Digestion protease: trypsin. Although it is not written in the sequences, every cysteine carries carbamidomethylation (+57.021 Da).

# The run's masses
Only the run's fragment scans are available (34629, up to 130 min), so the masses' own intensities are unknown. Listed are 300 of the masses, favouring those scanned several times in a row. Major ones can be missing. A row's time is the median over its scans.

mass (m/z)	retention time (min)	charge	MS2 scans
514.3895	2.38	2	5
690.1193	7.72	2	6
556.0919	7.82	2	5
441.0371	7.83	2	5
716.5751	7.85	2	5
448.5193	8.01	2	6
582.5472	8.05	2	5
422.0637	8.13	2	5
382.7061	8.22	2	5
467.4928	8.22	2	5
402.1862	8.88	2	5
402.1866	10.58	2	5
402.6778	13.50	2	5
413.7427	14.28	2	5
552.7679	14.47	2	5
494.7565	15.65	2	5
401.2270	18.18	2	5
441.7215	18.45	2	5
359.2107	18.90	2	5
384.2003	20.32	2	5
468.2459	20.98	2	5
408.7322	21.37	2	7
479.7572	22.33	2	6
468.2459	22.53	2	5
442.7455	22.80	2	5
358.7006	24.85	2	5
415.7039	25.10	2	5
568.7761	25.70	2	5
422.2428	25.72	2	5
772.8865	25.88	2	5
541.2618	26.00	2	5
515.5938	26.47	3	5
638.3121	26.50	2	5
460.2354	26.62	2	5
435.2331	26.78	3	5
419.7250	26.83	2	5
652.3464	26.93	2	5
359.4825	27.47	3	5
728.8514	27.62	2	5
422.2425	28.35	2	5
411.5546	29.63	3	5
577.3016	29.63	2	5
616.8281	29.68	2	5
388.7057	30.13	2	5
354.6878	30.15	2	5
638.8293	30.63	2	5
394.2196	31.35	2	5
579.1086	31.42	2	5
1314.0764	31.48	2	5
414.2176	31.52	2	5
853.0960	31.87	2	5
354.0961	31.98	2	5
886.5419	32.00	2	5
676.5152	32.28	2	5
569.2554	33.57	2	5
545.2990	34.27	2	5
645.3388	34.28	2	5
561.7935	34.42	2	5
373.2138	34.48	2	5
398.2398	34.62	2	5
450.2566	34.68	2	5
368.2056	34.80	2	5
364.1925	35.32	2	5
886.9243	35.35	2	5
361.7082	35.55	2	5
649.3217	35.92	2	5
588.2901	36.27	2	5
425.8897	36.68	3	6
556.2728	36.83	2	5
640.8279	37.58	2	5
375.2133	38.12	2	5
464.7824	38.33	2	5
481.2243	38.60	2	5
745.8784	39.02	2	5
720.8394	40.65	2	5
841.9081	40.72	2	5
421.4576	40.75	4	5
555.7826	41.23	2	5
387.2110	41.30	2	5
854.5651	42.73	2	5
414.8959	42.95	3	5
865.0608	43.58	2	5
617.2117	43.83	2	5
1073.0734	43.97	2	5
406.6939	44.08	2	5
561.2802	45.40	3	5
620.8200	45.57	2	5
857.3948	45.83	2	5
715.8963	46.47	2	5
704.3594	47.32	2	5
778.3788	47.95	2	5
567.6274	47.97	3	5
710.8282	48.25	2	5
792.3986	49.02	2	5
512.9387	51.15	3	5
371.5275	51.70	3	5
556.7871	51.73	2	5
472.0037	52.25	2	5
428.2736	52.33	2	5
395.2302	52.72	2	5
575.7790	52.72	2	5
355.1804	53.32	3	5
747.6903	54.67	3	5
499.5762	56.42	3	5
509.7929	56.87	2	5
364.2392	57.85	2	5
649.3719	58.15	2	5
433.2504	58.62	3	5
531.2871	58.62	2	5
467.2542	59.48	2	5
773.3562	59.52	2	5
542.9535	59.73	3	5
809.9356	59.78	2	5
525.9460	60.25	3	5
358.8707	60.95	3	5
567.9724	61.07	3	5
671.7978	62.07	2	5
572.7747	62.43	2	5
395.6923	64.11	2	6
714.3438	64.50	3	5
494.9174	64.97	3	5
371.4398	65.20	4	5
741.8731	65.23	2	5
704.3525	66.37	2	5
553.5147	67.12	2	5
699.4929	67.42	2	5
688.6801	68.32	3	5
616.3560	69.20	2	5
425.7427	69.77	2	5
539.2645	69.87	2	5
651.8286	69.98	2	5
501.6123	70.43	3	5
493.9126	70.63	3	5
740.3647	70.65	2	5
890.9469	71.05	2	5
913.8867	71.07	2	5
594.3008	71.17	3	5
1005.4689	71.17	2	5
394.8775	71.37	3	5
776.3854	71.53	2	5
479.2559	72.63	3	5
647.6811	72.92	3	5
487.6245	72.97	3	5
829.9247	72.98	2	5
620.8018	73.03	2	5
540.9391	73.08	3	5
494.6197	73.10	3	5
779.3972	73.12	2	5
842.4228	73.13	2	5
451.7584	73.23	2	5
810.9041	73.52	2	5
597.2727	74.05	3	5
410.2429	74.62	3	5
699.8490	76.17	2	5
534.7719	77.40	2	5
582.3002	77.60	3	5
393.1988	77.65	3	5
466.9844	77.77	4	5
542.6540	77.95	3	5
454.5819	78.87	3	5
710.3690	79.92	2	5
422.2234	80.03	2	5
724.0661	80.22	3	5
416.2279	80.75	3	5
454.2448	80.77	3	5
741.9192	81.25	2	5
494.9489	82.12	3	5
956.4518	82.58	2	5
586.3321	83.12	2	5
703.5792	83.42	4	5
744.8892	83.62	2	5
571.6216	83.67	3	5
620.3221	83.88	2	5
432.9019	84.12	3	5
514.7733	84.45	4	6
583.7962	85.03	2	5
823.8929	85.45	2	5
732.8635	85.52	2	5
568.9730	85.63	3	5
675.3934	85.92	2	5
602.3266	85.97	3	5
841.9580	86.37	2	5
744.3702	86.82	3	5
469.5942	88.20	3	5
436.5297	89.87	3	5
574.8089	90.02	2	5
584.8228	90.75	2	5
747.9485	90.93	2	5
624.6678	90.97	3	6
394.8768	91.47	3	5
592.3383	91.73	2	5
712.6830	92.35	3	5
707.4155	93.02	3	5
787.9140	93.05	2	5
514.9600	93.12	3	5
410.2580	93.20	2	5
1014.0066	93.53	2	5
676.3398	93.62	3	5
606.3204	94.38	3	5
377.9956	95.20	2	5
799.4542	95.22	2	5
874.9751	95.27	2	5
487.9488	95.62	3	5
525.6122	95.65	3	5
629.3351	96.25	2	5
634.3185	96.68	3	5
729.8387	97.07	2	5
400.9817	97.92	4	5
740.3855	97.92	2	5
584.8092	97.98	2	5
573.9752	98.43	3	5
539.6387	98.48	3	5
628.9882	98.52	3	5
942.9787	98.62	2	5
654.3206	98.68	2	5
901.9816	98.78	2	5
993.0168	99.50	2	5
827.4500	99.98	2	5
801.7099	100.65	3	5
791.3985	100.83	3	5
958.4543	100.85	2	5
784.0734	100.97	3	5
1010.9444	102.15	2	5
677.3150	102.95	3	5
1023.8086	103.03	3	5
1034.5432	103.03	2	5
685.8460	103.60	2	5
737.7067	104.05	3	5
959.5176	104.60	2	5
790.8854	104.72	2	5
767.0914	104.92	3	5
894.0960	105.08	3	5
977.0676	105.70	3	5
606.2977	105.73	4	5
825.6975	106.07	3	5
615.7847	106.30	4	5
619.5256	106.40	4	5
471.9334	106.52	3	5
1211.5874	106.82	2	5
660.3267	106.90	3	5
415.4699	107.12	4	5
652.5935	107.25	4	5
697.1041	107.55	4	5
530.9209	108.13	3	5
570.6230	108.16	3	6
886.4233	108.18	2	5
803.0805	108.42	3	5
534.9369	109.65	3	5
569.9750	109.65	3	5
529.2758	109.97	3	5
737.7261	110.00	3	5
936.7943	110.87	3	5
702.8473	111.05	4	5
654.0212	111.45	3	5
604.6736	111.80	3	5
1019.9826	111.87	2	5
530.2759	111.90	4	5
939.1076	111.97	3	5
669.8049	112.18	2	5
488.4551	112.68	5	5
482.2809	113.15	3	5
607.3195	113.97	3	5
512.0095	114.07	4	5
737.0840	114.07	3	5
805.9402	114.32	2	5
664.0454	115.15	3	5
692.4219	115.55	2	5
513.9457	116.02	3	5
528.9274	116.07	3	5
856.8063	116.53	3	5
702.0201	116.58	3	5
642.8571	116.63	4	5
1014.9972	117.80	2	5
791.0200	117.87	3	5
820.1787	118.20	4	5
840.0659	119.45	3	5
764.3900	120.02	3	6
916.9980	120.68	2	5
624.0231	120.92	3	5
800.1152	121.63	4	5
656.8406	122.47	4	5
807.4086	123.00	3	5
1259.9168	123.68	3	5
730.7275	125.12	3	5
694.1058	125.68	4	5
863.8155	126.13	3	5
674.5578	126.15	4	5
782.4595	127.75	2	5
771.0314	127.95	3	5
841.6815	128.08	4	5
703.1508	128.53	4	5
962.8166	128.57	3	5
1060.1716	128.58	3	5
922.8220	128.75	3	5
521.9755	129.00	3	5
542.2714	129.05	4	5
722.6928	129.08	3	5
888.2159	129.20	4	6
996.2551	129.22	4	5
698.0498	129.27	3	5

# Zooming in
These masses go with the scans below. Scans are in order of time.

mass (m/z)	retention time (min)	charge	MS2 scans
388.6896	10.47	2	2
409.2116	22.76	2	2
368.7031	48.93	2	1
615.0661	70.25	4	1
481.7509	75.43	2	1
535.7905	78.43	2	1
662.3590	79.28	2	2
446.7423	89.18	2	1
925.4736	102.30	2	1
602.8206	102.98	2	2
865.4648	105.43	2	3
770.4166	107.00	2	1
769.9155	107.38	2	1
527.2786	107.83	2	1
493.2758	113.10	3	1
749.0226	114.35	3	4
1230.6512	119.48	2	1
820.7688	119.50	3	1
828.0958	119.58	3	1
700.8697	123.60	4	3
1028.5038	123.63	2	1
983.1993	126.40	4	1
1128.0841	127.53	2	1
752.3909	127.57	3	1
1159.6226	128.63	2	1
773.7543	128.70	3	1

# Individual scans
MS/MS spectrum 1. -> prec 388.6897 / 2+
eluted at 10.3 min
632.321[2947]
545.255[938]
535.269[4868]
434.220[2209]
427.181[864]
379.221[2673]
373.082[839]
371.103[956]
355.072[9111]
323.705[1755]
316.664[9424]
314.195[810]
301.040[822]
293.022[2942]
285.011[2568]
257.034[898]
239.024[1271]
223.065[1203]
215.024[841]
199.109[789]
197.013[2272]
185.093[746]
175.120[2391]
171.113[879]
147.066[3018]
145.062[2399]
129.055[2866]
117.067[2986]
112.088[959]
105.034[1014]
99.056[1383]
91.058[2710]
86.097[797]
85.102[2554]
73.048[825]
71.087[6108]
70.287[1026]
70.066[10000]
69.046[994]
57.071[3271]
Identified fragments: 70.066: immonium P, 112.088: immonium R-NH3, 117.067: a2, 145.062: b2, 175.120: y1, 316.664: y5++, 434.220: y3, 535.269: y4, 632.321: y5
Candidates:
  GSPTQMR [0.95]

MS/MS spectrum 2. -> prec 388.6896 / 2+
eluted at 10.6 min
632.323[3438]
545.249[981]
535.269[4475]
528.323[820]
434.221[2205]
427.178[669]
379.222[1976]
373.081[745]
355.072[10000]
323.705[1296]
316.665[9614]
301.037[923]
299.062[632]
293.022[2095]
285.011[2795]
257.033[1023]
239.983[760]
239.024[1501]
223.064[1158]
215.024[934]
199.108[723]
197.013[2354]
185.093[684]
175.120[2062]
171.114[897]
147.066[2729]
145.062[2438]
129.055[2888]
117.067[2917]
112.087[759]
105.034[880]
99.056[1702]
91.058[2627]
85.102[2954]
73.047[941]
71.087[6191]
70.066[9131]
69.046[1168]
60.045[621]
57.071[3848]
The same precursor as scan 1 and at about the same time. Shared peaks include that scan's b2, y1, y3, y4, y5 and y5++.
Identified fragments: 60.045: immonium S, 70.066: immonium P, 112.087: immonium R-NH3, 117.067: a2, 145.062: b2, 175.120: y1, 316.665: y5++, 434.221: y3, 535.269: y4, 632.323: y5
Candidates:
  GSPTQMR [0.95]

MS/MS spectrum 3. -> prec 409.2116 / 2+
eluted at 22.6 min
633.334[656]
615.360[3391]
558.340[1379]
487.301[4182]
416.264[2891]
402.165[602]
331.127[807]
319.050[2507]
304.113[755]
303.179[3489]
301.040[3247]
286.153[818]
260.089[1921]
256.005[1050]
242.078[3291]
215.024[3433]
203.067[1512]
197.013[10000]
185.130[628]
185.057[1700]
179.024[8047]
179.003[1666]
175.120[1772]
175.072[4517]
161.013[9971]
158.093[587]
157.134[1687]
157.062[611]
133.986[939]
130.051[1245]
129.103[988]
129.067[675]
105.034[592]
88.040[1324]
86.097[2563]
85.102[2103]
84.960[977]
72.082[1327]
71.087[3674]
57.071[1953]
Identified fragments: 86.097: immonium L/I, 88.040: a1, 158.093: y1-NH3, 175.072: a2, 175.120: y1, 185.057: b2-H2O, 203.067: b2, 242.078: b3-H2O, 260.089: b3, 286.153: y3-NH3, 303.179: y3, 331.127: b4, 402.165: b5, 416.264: y4, 487.301: y5, 558.340: y6, 615.360: y7
Candidates:
  DSGAAIGAR [0.99]

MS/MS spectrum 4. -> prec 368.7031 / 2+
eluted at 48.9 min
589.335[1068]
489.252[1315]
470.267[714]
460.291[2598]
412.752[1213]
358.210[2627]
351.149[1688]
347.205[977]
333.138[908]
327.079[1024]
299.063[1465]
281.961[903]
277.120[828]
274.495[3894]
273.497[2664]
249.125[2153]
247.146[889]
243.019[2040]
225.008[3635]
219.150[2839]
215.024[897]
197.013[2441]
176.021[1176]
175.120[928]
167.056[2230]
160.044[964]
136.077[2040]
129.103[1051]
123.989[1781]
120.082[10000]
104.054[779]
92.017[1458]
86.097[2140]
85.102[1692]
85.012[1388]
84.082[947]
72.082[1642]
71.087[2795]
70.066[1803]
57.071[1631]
Identified fragments: -
Candidates: no peptide assigned

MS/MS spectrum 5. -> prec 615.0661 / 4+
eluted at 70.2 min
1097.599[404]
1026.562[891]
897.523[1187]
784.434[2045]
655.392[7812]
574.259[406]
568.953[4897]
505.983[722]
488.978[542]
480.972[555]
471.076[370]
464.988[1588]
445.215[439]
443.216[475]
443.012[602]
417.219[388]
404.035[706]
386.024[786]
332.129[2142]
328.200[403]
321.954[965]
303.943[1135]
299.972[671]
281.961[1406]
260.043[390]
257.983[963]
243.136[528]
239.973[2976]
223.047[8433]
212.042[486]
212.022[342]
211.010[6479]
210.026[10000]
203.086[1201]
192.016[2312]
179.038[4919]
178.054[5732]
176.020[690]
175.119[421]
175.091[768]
Identified fragments: -
Candidates: not identified

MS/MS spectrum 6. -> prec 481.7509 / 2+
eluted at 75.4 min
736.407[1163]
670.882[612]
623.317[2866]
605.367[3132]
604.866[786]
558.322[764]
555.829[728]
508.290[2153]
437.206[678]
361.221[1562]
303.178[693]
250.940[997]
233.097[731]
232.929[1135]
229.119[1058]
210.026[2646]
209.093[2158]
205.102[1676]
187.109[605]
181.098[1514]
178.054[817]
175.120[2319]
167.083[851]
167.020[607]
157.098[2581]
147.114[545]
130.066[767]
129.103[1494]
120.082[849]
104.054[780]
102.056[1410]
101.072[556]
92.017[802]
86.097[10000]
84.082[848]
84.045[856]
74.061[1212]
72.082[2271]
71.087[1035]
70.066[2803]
Identified fragments: 70.066: immonium P, 72.082: immonium V, 84.045: immonium E-H2O, 86.097: immonium L/I, 102.056: a1, 120.082: immonium F, 175.120: y1, 187.109: int(SV), 209.093: b2-H2O, 229.119: int(ID), 361.221: y3, 437.206: b4-H2O, 508.290: y4, 623.317: y5, 736.407: y6
Candidates:
  EPIDFSVR [0.99]

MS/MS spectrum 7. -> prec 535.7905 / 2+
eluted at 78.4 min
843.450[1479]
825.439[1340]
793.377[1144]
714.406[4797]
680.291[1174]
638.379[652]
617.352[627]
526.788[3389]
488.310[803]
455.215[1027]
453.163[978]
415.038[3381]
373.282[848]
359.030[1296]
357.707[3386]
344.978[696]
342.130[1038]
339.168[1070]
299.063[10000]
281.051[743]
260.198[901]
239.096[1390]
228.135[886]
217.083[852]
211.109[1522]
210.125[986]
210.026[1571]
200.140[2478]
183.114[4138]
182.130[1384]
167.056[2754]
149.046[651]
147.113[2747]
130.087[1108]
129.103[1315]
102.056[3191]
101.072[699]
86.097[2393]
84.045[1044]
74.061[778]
Identified fragments: 84.045: immonium E-H2O, 86.097: immonium L/I, 101.072: a1, 102.056: immonium E, 129.103: y1-H2O, 130.087: y1-NH3, 147.113: y1, 200.140: a2, 210.125: b2-H2O, 211.109: b2-NH3, 228.135: b2, 260.198: y2, 339.168: b3-H2O, 342.130: int(PED), 357.707: y6++, 373.282: y3, 455.215: int(VEPE), 488.310: y4, 526.788: p-H2O++, 617.352: y5, 680.291: b6-H2O, 714.406: y6, 793.377: b7-H2O, 825.439: y7-H2O, 843.450: y7
Candidates:
  QVEPEDLLK [0.99]

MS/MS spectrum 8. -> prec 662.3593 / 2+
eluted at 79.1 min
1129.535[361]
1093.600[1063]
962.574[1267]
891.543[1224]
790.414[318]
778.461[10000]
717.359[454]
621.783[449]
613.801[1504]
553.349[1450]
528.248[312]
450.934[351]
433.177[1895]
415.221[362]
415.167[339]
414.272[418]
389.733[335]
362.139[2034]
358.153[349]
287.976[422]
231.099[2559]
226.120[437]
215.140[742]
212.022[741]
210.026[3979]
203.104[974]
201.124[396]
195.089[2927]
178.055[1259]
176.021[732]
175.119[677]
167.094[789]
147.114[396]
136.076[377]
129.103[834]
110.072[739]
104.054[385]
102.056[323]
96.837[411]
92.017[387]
Identified fragments: 102.056: immonium E, 104.054: immonium M, 175.119: y1, 203.104: a2, 226.120: int(PQ), 231.099: b2, 362.139: b3, 389.733: y7++, 415.167: b4-H2O, 433.177: b4, 528.248: b5-H2O, 553.349: y5, 778.461: y7, 891.543: y8, 962.574: y9
Candidates:
  TEMALPQPAPLR [0.99]

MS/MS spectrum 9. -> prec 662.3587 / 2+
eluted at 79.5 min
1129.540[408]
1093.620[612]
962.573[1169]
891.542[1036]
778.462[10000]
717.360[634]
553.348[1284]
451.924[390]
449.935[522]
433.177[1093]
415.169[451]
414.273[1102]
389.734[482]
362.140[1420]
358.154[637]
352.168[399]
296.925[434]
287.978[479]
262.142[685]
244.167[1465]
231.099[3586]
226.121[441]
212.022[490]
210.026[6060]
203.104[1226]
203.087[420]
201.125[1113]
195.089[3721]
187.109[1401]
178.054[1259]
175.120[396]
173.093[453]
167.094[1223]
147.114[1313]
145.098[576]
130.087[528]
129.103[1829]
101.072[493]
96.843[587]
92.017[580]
Same precursor as scan 8 and at about the same time. The peaks in common include scan 8's b3, b4, y1, y5, y7, y7++, y8 and y9.
Identified fragments: 101.072: immonium Q, 175.120: y1, 203.087: int(MA), 203.104: a2, 226.121: int(PQ), 231.099: b2, 362.140: b3, 389.734: y7++, 415.169: b4-H2O, 433.177: b4, 553.348: y5, 778.462: y7, 891.542: y8, 962.573: y9, 1093.620: y10
Candidates:
  TEMALPQPAPLR [0.99]

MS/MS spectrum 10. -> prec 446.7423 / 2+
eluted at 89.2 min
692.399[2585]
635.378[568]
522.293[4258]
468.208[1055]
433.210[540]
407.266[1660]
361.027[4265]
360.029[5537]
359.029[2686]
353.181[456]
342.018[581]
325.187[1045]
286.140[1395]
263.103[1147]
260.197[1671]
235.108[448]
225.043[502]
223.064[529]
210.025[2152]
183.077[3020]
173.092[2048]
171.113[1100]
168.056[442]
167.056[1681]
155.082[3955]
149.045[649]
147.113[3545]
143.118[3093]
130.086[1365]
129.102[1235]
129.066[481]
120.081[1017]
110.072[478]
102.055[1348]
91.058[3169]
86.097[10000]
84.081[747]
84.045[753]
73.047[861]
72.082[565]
Identified fragments: 84.045: immonium E-H2O, 84.081: immonium K-NH3, 86.097: immonium L/I, 102.055: a1, 120.081: immonium F, 129.066: int(AG), 129.102: y1-H2O, 130.086: y1-NH3, 143.118: int(GL-CO), 147.113: y1, 171.113: int(GL), 173.092: a2, 183.077: b2-H2O, 235.108: int(DF-CO), 260.197: y2, 263.103: int(DF), 286.140: int(GLD), 353.181: b4-H2O, 407.266: y3, 433.210: int(GLDF), 468.208: b5-H2O, 522.293: y4, 635.378: y5, 692.399: y6
Candidates:
  EAGLDFLK [0.99]

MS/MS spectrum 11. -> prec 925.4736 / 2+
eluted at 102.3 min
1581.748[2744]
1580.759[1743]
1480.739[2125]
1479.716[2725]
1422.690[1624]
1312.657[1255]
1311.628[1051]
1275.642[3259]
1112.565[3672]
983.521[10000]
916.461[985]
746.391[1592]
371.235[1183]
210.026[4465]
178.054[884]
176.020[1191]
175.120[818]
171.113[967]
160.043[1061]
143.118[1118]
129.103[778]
Identified fragments: 143.118: a2, 171.113: b2, 175.120: y1, 371.235: b4, 916.461: p-H2O++, 983.521: y9, 1112.565: y10, 1275.642: y11, 1422.690: y12, 1479.716: b14, 1580.759: y14
Candidates:
  GLVTGFYEPEVEASPVR [0.99]

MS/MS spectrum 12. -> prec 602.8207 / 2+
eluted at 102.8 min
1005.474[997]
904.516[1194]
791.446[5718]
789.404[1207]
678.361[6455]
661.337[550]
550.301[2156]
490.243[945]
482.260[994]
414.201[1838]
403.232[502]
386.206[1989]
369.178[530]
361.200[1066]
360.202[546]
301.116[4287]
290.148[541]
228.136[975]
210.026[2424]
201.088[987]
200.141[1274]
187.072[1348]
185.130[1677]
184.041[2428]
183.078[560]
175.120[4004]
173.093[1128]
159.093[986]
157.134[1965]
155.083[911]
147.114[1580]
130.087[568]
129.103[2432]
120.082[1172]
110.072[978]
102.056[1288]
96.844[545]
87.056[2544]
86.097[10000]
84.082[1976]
Identified fragments: 86.097: immonium L/I, 87.056: immonium N, 120.082: immonium F, 175.120: y1, 187.072: b2, 200.141: int(NL-CO), 228.136: int(NL), 290.148: y2, 301.116: b3, 386.206: y3-NH3, 403.232: y3, 414.201: b4, 550.301: y4, 661.337: y5-NH3, 678.361: y5, 791.446: y6
Candidates:
  ADNLIQFIDR [0.99]

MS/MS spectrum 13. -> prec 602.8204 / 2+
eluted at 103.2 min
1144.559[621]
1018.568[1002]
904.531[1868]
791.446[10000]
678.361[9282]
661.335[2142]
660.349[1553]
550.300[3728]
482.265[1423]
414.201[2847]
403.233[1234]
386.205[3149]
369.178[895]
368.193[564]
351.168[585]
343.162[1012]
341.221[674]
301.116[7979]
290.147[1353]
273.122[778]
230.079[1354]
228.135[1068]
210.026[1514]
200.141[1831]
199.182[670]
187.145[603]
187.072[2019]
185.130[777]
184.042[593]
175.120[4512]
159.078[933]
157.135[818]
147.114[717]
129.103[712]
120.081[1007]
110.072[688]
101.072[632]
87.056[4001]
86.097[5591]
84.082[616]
Same precursor as scan 12 and at about the same time. Shared peaks include that scan's b3, b4, y1, y2, y3, y4, y5 and y6.
Identified fragments: 86.097: immonium L/I, 87.056: immonium N, 101.072: immonium Q, 120.081: immonium F, 159.078: a2, 175.120: y1, 187.072: b2, 200.141: int(NL-CO), 228.135: int(NL), 230.079: int(DN), 273.122: a3, 290.147: y2, 301.116: b3, 341.221: int(NLI), 343.162: int(DNL), 386.205: y3-NH3, 403.233: y3, 414.201: b4, 550.300: y4, 660.349: y5-H2O, 661.335: y5-NH3, 678.361: y5, 791.446: y6, 904.531: y7, 1018.568: y8
Candidates:
  ADNLIQFIDR [0.99]

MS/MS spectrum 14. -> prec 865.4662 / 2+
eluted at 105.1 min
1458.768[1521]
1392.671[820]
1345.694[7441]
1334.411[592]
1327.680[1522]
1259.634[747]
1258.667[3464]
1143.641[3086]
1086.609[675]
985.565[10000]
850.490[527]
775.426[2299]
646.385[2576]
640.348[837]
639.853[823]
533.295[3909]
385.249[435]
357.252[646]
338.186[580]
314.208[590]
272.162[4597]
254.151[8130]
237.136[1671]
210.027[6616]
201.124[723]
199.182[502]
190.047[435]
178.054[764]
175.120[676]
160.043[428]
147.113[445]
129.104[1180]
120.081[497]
Identified fragments: 129.104: y1-H2O, 147.113: y1, 201.124: int(SL), 254.151: b3-H2O, 272.162: b3, 314.208: int(SLL), 357.252: a4, 385.249: b4, 533.295: y5, 646.385: y6, 775.426: y7, 985.565: y9, 1086.609: y10, 1143.641: y11, 1258.667: y12, 1327.680: y13-H2O, 1345.694: y13, 1458.768: y14
Candidates:
  ASLLSDGTPIEIGSIEK [0.99]

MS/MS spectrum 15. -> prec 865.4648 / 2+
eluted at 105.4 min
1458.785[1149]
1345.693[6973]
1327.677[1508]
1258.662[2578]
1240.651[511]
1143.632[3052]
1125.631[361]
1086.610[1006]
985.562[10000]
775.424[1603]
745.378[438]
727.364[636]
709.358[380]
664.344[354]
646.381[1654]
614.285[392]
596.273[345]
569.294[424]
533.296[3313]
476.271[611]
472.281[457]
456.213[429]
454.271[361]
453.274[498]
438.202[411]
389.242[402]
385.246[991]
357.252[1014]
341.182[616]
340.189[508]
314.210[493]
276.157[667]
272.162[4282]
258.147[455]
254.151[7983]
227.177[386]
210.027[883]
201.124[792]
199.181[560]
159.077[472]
Same precursor as scan 14 and at about the same time. Shared peaks include scan 14's y6, y7, y9, y10, y11, y12, y13 and y14.
Identified fragments: 159.077: b2, 199.181: int(LL-CO), 201.124: int(SL), 227.177: int(LL), 254.151: b3-H2O, 258.147: y2-H2O, 272.162: b3, 276.157: y2, 314.210: int(SLL), 340.189: int(PIE), 357.252: a4, 385.246: b4, 389.242: y3, 453.274: int(PIEI), 454.271: b5-H2O, 472.281: b5, 476.271: y4, 533.296: y5, 569.294: b6-H2O, 646.381: y6, 664.344: y13-H2O++, 727.364: b8-H2O, 745.378: b8, 775.424: y7, 985.562: y9, 1086.610: y10, 1125.631: y11-H2O, 1143.632: y11, 1240.651: y12-H2O, 1258.662: y12, 1327.677: y13-H2O, 1345.693: y13, 1458.785: y14
Candidates:
  ASLLSDGTPIEIGSIEK [0.99]

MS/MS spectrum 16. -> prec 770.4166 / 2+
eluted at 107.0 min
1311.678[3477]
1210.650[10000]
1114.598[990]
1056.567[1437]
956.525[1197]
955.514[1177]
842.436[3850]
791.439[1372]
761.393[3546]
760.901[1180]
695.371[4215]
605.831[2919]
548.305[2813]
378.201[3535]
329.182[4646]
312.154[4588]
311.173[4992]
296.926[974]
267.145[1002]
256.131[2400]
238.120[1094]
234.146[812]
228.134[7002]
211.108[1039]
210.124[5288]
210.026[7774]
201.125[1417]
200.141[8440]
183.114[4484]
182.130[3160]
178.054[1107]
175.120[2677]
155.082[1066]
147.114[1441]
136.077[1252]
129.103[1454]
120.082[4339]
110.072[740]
Identified fragments: 120.082: immonium F, 129.103: y1-H2O, 147.114: y1, 155.082: int(PG), 183.114: int(VT-H2O), 200.141: a2, 201.125: int(VT), 210.124: b2-H2O, 211.108: b2-NH3, 228.134: b2, 234.146: y2, 238.120: int(TPG-H2O), 256.131: int(TPG), 311.173: b3-H2O, 312.154: b3-NH3, 329.182: b3, 378.201: y4, 548.305: y6, 605.831: y12++, 695.371: y7, 760.901: p-H2O++, 761.393: p-NH3++, 842.436: y8, 955.514: y9, 956.525: y9 13C, 1056.567: y10, 1210.650: y12, 1311.678: y13
Candidates:
  QVTPGTLFFAVSGSK picked at isotope +1 [0.99]

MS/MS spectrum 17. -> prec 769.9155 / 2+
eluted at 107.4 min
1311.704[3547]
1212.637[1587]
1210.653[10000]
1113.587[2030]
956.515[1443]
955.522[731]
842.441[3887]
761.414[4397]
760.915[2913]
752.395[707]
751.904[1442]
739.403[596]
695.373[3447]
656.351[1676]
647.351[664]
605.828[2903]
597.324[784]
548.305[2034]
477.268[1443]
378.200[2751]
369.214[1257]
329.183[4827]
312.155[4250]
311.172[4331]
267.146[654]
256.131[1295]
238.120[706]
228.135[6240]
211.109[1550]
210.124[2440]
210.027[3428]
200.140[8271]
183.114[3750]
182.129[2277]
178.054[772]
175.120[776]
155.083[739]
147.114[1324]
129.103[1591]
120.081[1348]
Identified fragments: 120.081: immonium F, 129.103: y1-H2O, 147.114: y1, 155.083: int(PG), 200.140: a2, 210.124: b2-H2O, 211.109: b2-NH3, 228.135: b2, 238.120: int(TPG-H2O), 256.131: int(TPG), 311.172: b3-H2O, 312.155: b3-NH3, 329.183: b3, 369.214: int(PGTL), 378.200: y4, 477.268: y5, 548.305: y6, 605.828: y12++, 647.351: y13-H2O++, 656.351: y13++, 695.373: y7, 760.915: p-H2O++, 761.414: p-H2O++ 13C, 842.441: y8, 955.522: y9, 1113.587: y11, 1210.653: y12, 1311.704: y13
Candidates:
  QVTPGTLFFAVSGSK [0.99]

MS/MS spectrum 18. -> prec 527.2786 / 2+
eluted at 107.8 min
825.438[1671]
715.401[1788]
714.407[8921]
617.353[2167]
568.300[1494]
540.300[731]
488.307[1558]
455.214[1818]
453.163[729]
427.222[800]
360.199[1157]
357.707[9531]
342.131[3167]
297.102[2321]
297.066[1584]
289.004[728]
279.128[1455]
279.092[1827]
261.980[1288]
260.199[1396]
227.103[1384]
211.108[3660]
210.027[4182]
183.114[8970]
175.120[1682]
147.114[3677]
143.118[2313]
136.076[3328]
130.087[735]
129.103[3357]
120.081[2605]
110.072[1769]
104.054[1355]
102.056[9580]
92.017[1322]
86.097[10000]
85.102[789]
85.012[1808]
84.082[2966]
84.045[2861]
Compared with scan 7, this peptide measures about 17.02 Da lighter. Shared peaks include that scan's y1, y2, y4, y5, y6 and y6++. Moved by the same mass: that scan's b2 to 211.108.
Identified fragments: 84.045: a1, 84.082: immonium K-NH3, 86.097: immonium L/I, 102.056: immonium E, 129.103: y1-H2O, 130.087: y1-NH3, 147.114: y1, 183.114: a2, 211.108: b2, 227.103: int(EP), 260.199: y2, 342.131: int(PED), 357.707: y6++, 455.214: int(VEPE), 488.307: y4, 568.300: int(PEDLL), 617.353: y5, 714.407: y6, 825.438: y7-H2O
Candidates:
  [Gln->pyro-Glu]-QVEPEDLLK [0.99]

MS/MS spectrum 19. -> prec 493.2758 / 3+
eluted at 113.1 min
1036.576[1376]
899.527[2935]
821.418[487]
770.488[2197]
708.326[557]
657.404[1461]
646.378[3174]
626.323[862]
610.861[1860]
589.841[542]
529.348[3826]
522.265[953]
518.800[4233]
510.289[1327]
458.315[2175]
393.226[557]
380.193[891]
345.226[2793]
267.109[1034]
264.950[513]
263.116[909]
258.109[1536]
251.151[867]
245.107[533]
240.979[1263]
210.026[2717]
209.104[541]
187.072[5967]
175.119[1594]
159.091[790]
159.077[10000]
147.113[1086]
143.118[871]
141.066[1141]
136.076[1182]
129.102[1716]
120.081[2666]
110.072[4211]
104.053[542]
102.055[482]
Identified fragments: 102.055: immonium E, 110.072: immonium H, 159.077: a2, 187.072: b2, 251.151: int(LH), 258.109: b3, 267.109: int(HE), 345.226: y3, 380.193: int(LHE), 393.226: int(AALH), 458.315: y4, 510.289: y9-NH3++, 518.800: y9++, 529.348: y5, 610.861: y11++, 646.378: y12++, 657.404: y6, 708.326: b7, 770.488: y7, 821.418: b8, 899.527: y8
Candidates:
  DAAALHELQALGRL [0.99]

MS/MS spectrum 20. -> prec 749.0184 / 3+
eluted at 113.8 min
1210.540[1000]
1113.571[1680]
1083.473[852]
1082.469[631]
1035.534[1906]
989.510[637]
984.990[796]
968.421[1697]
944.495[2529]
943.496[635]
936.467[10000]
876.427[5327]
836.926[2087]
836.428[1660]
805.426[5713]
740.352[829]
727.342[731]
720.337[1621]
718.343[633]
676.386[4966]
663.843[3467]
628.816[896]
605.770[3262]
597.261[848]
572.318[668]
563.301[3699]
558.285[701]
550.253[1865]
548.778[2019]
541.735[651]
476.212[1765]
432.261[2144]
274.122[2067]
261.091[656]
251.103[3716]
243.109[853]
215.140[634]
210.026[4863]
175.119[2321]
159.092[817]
Identified fragments: 175.119: y1, 243.109: int(NQ), 261.091: int(ME), 274.122: b2, 432.261: y4, 476.212: b8-NH3++, 541.735: b9++, 563.301: y5, 597.261: b10-NH3++, 605.770: b10++, 676.386: y6, 805.426: y7, 936.467: y8, 968.421: b8, 1035.534: y9, 1082.469: b9, 1083.473: b9 13C, 1210.540: b10
Candidates:
  ICNENHTVNQVMEIMTVGR [0.90]

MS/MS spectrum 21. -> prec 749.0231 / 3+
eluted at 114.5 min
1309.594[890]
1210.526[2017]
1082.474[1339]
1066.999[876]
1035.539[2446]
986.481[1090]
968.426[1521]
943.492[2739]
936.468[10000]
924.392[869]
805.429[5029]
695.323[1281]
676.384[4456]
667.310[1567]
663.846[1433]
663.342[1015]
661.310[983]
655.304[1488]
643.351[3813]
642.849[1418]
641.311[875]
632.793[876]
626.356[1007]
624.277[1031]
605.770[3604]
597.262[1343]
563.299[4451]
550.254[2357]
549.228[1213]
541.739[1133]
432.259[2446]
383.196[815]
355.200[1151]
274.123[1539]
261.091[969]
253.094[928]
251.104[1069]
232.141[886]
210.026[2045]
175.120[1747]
Same precursor as scan 20. The peaks in common include that scan's b10++, y1, y4, y5, y6, y7, y8 and y9.
Identified fragments: 175.120: y1, 232.141: y2, 261.091: int(ME), 274.123: b2, 432.259: y4, 541.739: b9++, 563.299: y5, 597.262: b10-NH3++, 605.770: b10++, 655.304: b11++, 676.384: y6, 805.429: y7, 936.468: y8, 968.426: b8, 986.481: y17++, 1035.539: y9, 1082.474: b9, 1210.526: b10, 1309.594: b11
Candidates:
  ICNENHTVNQVMEIMTVGR [0.99]

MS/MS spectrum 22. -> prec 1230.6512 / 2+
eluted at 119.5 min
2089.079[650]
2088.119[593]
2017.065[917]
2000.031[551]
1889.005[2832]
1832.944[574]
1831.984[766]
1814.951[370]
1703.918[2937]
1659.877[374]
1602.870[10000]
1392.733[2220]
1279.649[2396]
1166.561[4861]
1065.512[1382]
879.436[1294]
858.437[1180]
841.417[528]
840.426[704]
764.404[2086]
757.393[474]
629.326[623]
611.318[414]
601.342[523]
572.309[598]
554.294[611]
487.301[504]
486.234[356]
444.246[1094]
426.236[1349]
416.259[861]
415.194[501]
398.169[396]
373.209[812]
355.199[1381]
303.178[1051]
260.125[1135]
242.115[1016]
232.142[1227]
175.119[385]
Identified fragments: 175.119: y1, 232.142: y2, 242.115: b3-H2O, 260.125: b3, 303.178: y3, 355.199: b4-H2O, 373.209: b4, 415.194: int(QGQT), 416.259: y4, 426.236: b5-H2O, 444.246: b5, 487.301: y5, 554.294: b6-H2O, 572.309: b6, 601.342: y6, 611.318: b7-H2O, 629.326: b7, 757.393: b8, 764.404: y7, 840.426: b9-H2O, 841.417: b9-NH3, 858.437: b9, 879.436: y8, 1065.512: y9, 1166.561: y10, 1279.649: y11, 1392.733: y12, 1602.870: y14, 1703.918: y15, 1814.951: y16-NH3, 1831.984: y16, 1889.005: y17, 2000.031: y18-NH3, 2017.065: y18, 2088.119: y19
Candidates:
  SATLAQGQTPILITWDYNALAGR [0.99]

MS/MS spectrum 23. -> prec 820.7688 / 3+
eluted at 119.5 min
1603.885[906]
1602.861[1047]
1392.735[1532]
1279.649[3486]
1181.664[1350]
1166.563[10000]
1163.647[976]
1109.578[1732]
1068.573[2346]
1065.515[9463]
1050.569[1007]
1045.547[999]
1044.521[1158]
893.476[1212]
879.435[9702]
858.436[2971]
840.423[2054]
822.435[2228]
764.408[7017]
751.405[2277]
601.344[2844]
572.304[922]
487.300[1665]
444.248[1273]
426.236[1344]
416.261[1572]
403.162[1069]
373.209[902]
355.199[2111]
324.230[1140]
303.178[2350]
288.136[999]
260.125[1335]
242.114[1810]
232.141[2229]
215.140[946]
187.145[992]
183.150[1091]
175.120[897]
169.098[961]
The same neutral mass as scan 22, in a different charge state and at about the same time. Shared peaks include scan 22's y6, y7, y8, y9, y10, y11, y12 and y14.
Identified fragments: 175.120: y1, 187.145: int(TL-CO), 215.140: int(TL), 232.141: y2, 242.114: b3-H2O, 260.125: b3, 288.136: int(TW), 303.178: y3, 324.230: int(PIL), 355.199: b4-H2O, 373.209: b4, 403.162: int(TWD), 416.261: y4, 426.236: b5-H2O, 444.248: b5, 487.300: y5, 572.304: b6, 601.344: y6, 764.408: y7, 840.423: b9-H2O, 858.436: b9, 879.435: y8, 1050.569: b11-H2O, 1065.515: y9, 1068.573: b11, 1163.647: b12-H2O, 1166.563: y10, 1181.664: b12, 1279.649: y11, 1392.735: y12, 1602.861: y14
Candidates:
  SATLAQGQTPILITWDYNALAGR [0.99]

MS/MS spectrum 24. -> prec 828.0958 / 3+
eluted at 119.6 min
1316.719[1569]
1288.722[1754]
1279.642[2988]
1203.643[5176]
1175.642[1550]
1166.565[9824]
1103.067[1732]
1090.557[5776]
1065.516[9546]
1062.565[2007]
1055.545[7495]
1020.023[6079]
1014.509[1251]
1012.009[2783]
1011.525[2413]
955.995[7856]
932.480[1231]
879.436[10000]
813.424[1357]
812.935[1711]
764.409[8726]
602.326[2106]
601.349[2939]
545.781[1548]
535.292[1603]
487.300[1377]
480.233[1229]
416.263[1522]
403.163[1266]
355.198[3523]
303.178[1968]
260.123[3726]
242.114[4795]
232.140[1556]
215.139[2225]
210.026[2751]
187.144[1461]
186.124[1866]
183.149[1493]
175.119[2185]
Identified fragments: -
Candidates: no reliable match

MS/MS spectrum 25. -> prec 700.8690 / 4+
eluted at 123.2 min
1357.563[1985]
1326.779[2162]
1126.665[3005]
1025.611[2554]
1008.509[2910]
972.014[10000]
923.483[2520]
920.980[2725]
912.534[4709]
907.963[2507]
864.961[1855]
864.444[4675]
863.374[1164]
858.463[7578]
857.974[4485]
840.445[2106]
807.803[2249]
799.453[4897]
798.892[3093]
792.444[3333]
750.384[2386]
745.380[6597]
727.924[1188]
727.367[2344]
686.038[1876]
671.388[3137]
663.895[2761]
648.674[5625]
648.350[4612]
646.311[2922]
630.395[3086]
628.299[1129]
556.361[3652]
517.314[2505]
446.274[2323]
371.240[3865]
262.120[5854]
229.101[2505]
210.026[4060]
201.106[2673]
Identified fragments: 201.106: int(PM-CO), 229.101: int(PM), 371.240: y3, 556.361: y5, 628.299: b6-H2O, 646.311: b6, 648.350: y17+++, 663.895: y12++, 671.388: y6, 686.038: y18+++, 727.367: b7-H2O, 727.924: y13++, 745.380: b7, 792.444: y14++, 799.453: y7, 840.445: b8-H2O, 857.974: y15++, 858.463: b8, 912.534: y8, 923.483: y16++, 972.014: y17++, 1025.611: y9, 1126.665: y10, 1326.779: y12
Candidates:
  DKEATTVLPMMEQSLTLLQDGKPVR [0.99]
Likely also present: HIYDNYGFDTEILAASIR [z=3] - 446.274: y4, 517.314: y5, 630.395: y6, 863.374: b7

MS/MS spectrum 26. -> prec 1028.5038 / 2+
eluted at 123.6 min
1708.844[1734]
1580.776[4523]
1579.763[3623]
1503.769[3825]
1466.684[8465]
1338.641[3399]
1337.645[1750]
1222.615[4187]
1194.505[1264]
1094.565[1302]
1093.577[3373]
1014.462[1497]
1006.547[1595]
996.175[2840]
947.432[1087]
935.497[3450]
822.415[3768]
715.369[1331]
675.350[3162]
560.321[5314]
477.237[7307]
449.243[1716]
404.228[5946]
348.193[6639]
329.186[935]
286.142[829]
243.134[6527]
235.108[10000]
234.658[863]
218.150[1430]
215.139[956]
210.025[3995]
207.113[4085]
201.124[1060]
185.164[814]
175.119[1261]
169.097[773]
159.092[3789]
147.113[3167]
Identified fragments: 147.113: y1, 159.092: immonium W, 201.124: y2-NH3, 207.113: a2, 215.139: int(LE-CO), 218.150: y2, 235.108: b2, 243.134: int(LE), 348.193: b3, 404.228: y3, 449.243: a4, 477.237: b4, 560.321: y5, 675.350: y6, 822.415: y7, 935.497: y8, 1006.547: y9, 1093.577: y10, 1222.615: y11, 1337.645: y12, 1466.684: y13, 1579.763: y14, 1580.776: y14 13C
Candidates:
  AYLEIEDESALFDGVWAK [0.99]

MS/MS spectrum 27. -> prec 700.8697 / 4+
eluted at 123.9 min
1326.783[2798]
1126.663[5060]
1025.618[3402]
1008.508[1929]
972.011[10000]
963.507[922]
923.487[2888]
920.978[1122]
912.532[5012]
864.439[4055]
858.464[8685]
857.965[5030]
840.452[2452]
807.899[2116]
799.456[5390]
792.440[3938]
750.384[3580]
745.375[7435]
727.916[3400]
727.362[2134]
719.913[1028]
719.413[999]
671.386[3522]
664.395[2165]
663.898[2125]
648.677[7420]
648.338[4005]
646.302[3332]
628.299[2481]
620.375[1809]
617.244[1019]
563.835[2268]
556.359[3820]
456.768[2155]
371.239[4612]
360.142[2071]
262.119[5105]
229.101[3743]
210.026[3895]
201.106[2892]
Same precursor as scan 25. Recurring here: scan 25's y12, y12++, y13++, y14++, y15++, y16++, y17++ and y17+++.
Identified fragments: 201.106: int(PM-CO), 229.101: int(PM), 360.142: int(PMM), 371.239: y3, 456.768: y8++, 556.359: y5, 563.835: y10++, 617.244: int(PMMEQ), 620.375: y11++, 628.299: b6-H2O, 646.302: b6, 648.338: y17+++, 648.677: y17+++ 13C, 663.898: y12++, 664.395: y12++ 13C, 671.386: y6, 719.413: y13-NH3++, 719.913: y13-NH3++ 13C, 727.362: b7-H2O, 727.916: y13++, 745.375: b7, 792.440: y14++, 799.456: y7, 840.452: b8-H2O, 857.965: y15++, 858.464: b8, 912.532: y8, 923.487: y16++, 963.507: y17-NH3++, 972.011: y17++, 1025.618: y9, 1126.663: y10, 1326.783: y12
Candidates:
  DKEATTVLPMMEQSLTLLQDGKPVR [0.99]

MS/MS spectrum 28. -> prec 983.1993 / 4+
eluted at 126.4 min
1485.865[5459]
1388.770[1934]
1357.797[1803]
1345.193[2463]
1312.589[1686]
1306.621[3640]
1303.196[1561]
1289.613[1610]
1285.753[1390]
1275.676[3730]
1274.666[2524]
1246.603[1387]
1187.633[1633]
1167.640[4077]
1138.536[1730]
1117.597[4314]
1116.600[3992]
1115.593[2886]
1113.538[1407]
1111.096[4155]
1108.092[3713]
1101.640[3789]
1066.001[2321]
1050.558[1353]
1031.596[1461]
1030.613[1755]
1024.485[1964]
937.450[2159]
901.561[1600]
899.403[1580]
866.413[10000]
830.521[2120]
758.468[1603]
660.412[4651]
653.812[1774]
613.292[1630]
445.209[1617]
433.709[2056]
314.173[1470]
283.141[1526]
Identified fragments: 283.141: int(PAN), 433.709: y7++, 653.812: y12++, 866.413: y7, 899.403: y16++, 937.450: y8, 1024.485: y9, 1050.558: b9, 1066.001: b18++, 1113.538: b19-H2O++, 1138.536: y10, 1306.621: y12
Candidates:
  VKKDTDSLYFTWDTDSIDISCMPANSAPECYGLK picked at isotope +2 [0.60]

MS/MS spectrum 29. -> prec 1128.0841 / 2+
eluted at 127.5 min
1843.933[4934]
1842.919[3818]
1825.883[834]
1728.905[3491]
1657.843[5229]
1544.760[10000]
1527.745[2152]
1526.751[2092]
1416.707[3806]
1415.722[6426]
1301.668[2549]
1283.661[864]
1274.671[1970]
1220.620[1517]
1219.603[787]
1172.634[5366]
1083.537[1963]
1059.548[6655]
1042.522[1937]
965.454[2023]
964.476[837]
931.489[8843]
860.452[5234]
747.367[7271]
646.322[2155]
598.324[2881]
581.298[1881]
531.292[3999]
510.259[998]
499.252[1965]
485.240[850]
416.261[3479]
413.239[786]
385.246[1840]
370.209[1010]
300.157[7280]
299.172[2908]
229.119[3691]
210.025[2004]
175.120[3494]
Identified fragments: 175.120: y1, 229.119: b2, 299.172: int(AIN), 300.157: b3, 370.209: int(AINA), 385.246: a4, 413.239: b4, 416.261: y3, 485.240: int(NELQ), 510.259: b5-NH3, 531.292: y4, 581.298: b6-NH3, 598.324: b6, 646.322: y5, 747.367: y6, 860.452: y7, 931.489: y8, 1042.522: y9-NH3, 1059.548: y9, 1083.537: b10, 1172.634: y10, 1283.661: y11-H2O, 1301.668: y11, 1415.722: y12, 1526.751: y13-H2O, 1527.745: y13-NH3, 1544.760: y13, 1657.843: y14, 1842.919: y16, 1843.933: y16 13C
Candidates:
  VEAINALENELQALTDDQLR [0.99]

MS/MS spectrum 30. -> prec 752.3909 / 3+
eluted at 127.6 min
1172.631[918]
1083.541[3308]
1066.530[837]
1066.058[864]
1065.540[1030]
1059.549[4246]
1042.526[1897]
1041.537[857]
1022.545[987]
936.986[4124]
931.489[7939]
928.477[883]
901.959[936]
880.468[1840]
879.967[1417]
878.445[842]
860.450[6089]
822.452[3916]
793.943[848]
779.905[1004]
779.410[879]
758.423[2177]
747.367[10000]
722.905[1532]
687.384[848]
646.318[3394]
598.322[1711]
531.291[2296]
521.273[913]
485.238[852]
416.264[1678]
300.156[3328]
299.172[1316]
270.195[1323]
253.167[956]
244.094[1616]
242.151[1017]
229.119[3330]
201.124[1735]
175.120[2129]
Same neutral mass as scan 29, in a different charge state and at about the same time. Recurring here: that scan's y3, y4, y5, y6, y7, y8, y9 and y10.
Identified fragments: 175.120: y1, 201.124: a2, 229.119: b2, 242.151: int(LQ), 244.094: int(EN), 270.195: y2-H2O, 299.172: int(AIN), 300.156: b3, 416.264: y3, 485.238: int(NELQ), 521.273: y9-H2O++, 531.291: y4, 598.322: b6, 646.318: y5, 747.367: y6, 860.450: y7, 931.489: y8, 1041.537: y9-H2O, 1042.526: y9-NH3, 1059.549: y9, 1083.541: b10, 1172.631: y10
Candidates:
  VEAINALENELQALTDDQLR [0.99]

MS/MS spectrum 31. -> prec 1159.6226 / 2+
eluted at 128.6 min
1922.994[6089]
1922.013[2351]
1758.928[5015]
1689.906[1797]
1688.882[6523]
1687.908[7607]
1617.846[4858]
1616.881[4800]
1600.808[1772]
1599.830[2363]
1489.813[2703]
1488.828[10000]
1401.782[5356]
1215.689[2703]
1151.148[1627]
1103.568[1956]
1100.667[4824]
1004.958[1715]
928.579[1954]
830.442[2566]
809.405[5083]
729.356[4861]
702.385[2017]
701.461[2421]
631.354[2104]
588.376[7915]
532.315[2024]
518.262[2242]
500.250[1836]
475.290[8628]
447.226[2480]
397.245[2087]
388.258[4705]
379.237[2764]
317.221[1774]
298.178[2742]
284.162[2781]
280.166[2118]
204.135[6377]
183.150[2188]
Identified fragments: 183.150: a2, 204.135: y2, 280.166: b3-H2O, 284.162: int(PSV), 298.178: b3, 317.221: y3, 379.237: b4-H2O, 388.258: y4, 397.245: b4, 447.226: int(PSVY), 475.290: y5, 518.262: int(PSVYA), 588.376: y6, 631.354: b6, 701.461: y7, 702.385: b7, 830.442: b8, 928.579: y9, 1100.667: y11, 1103.568: b10, 1215.689: y12, 1401.782: y13, 1488.828: y14, 1599.830: y15-NH3, 1616.881: y15, 1687.908: y16, 1758.928: y17, 1922.013: y18
Candidates:
  LPSVYAAQSWDTANLILSALGK [0.99]

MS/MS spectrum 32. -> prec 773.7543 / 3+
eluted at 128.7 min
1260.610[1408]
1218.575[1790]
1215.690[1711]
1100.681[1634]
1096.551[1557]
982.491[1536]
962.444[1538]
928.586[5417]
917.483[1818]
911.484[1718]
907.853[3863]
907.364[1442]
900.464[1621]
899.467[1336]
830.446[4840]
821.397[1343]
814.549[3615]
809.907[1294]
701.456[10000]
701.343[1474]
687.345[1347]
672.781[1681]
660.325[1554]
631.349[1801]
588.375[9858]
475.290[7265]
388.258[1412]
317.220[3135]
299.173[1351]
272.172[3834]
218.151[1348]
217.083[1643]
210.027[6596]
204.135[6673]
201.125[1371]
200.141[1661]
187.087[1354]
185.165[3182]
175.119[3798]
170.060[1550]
Identified fragments: 201.125: int(LS), 204.135: y2, 217.083: int(DT), 299.173: int(ANL), 317.220: y3, 388.258: y4, 475.290: y5, 588.375: y6, 631.349: b6, 701.456: y7, 814.549: y8, 830.446: b8, 899.467: b9-H2O, 900.464: b9-H2O 13C, 917.483: b9, 928.586: y9, 1100.681: y11, 1215.690: y12, 1218.575: b11
Candidates:
  LPSVYAAQSWDTANLILSALGK picked at isotope +1 [0.98]

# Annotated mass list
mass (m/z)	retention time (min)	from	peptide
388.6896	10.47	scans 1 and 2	GSPTQMR
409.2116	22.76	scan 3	DSGAAIGAR
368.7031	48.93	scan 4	no label
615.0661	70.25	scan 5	no label
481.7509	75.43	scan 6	EPIDFSVR
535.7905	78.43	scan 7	QVEPEDLLK
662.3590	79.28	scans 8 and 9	TEMALPQPAPLR
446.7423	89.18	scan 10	EAGLDFLK
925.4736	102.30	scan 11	GLVTGFYEPEVEASPVR
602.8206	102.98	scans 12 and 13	ADNLIQFIDR
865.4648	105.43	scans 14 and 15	ASLLSDGTPIEIGSIEK
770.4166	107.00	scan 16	QVTPGTLFFAVSGSK picked at isotope +1
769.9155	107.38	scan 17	QVTPGTLFFAVSGSK
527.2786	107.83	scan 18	[Gln->pyro-Glu]-QVEPEDLLK
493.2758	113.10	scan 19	DAAALHELQALGRL
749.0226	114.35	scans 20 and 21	ICNENHTVNQVMEIMTVGR
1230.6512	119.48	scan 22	SATLAQGQTPILITWDYNALAGR
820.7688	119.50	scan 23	SATLAQGQTPILITWDYNALAGR
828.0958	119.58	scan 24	no label
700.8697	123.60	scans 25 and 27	DKEATTVLPMMEQSLTLLQDGKPVR
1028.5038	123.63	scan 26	AYLEIEDESALFDGVWAK
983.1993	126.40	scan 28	VKKDTDSLYFTWDTDSIDISCMPANSAPECYGLK picked at isotope +2 (uncertain)
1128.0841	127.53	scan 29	VEAINALENELQALTDDQLR
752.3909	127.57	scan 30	VEAINALENELQALTDDQLR
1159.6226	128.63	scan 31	LPSVYAAQSWDTANLILSALGK
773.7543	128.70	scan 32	LPSVYAAQSWDTANLILSALGK picked at isotope +1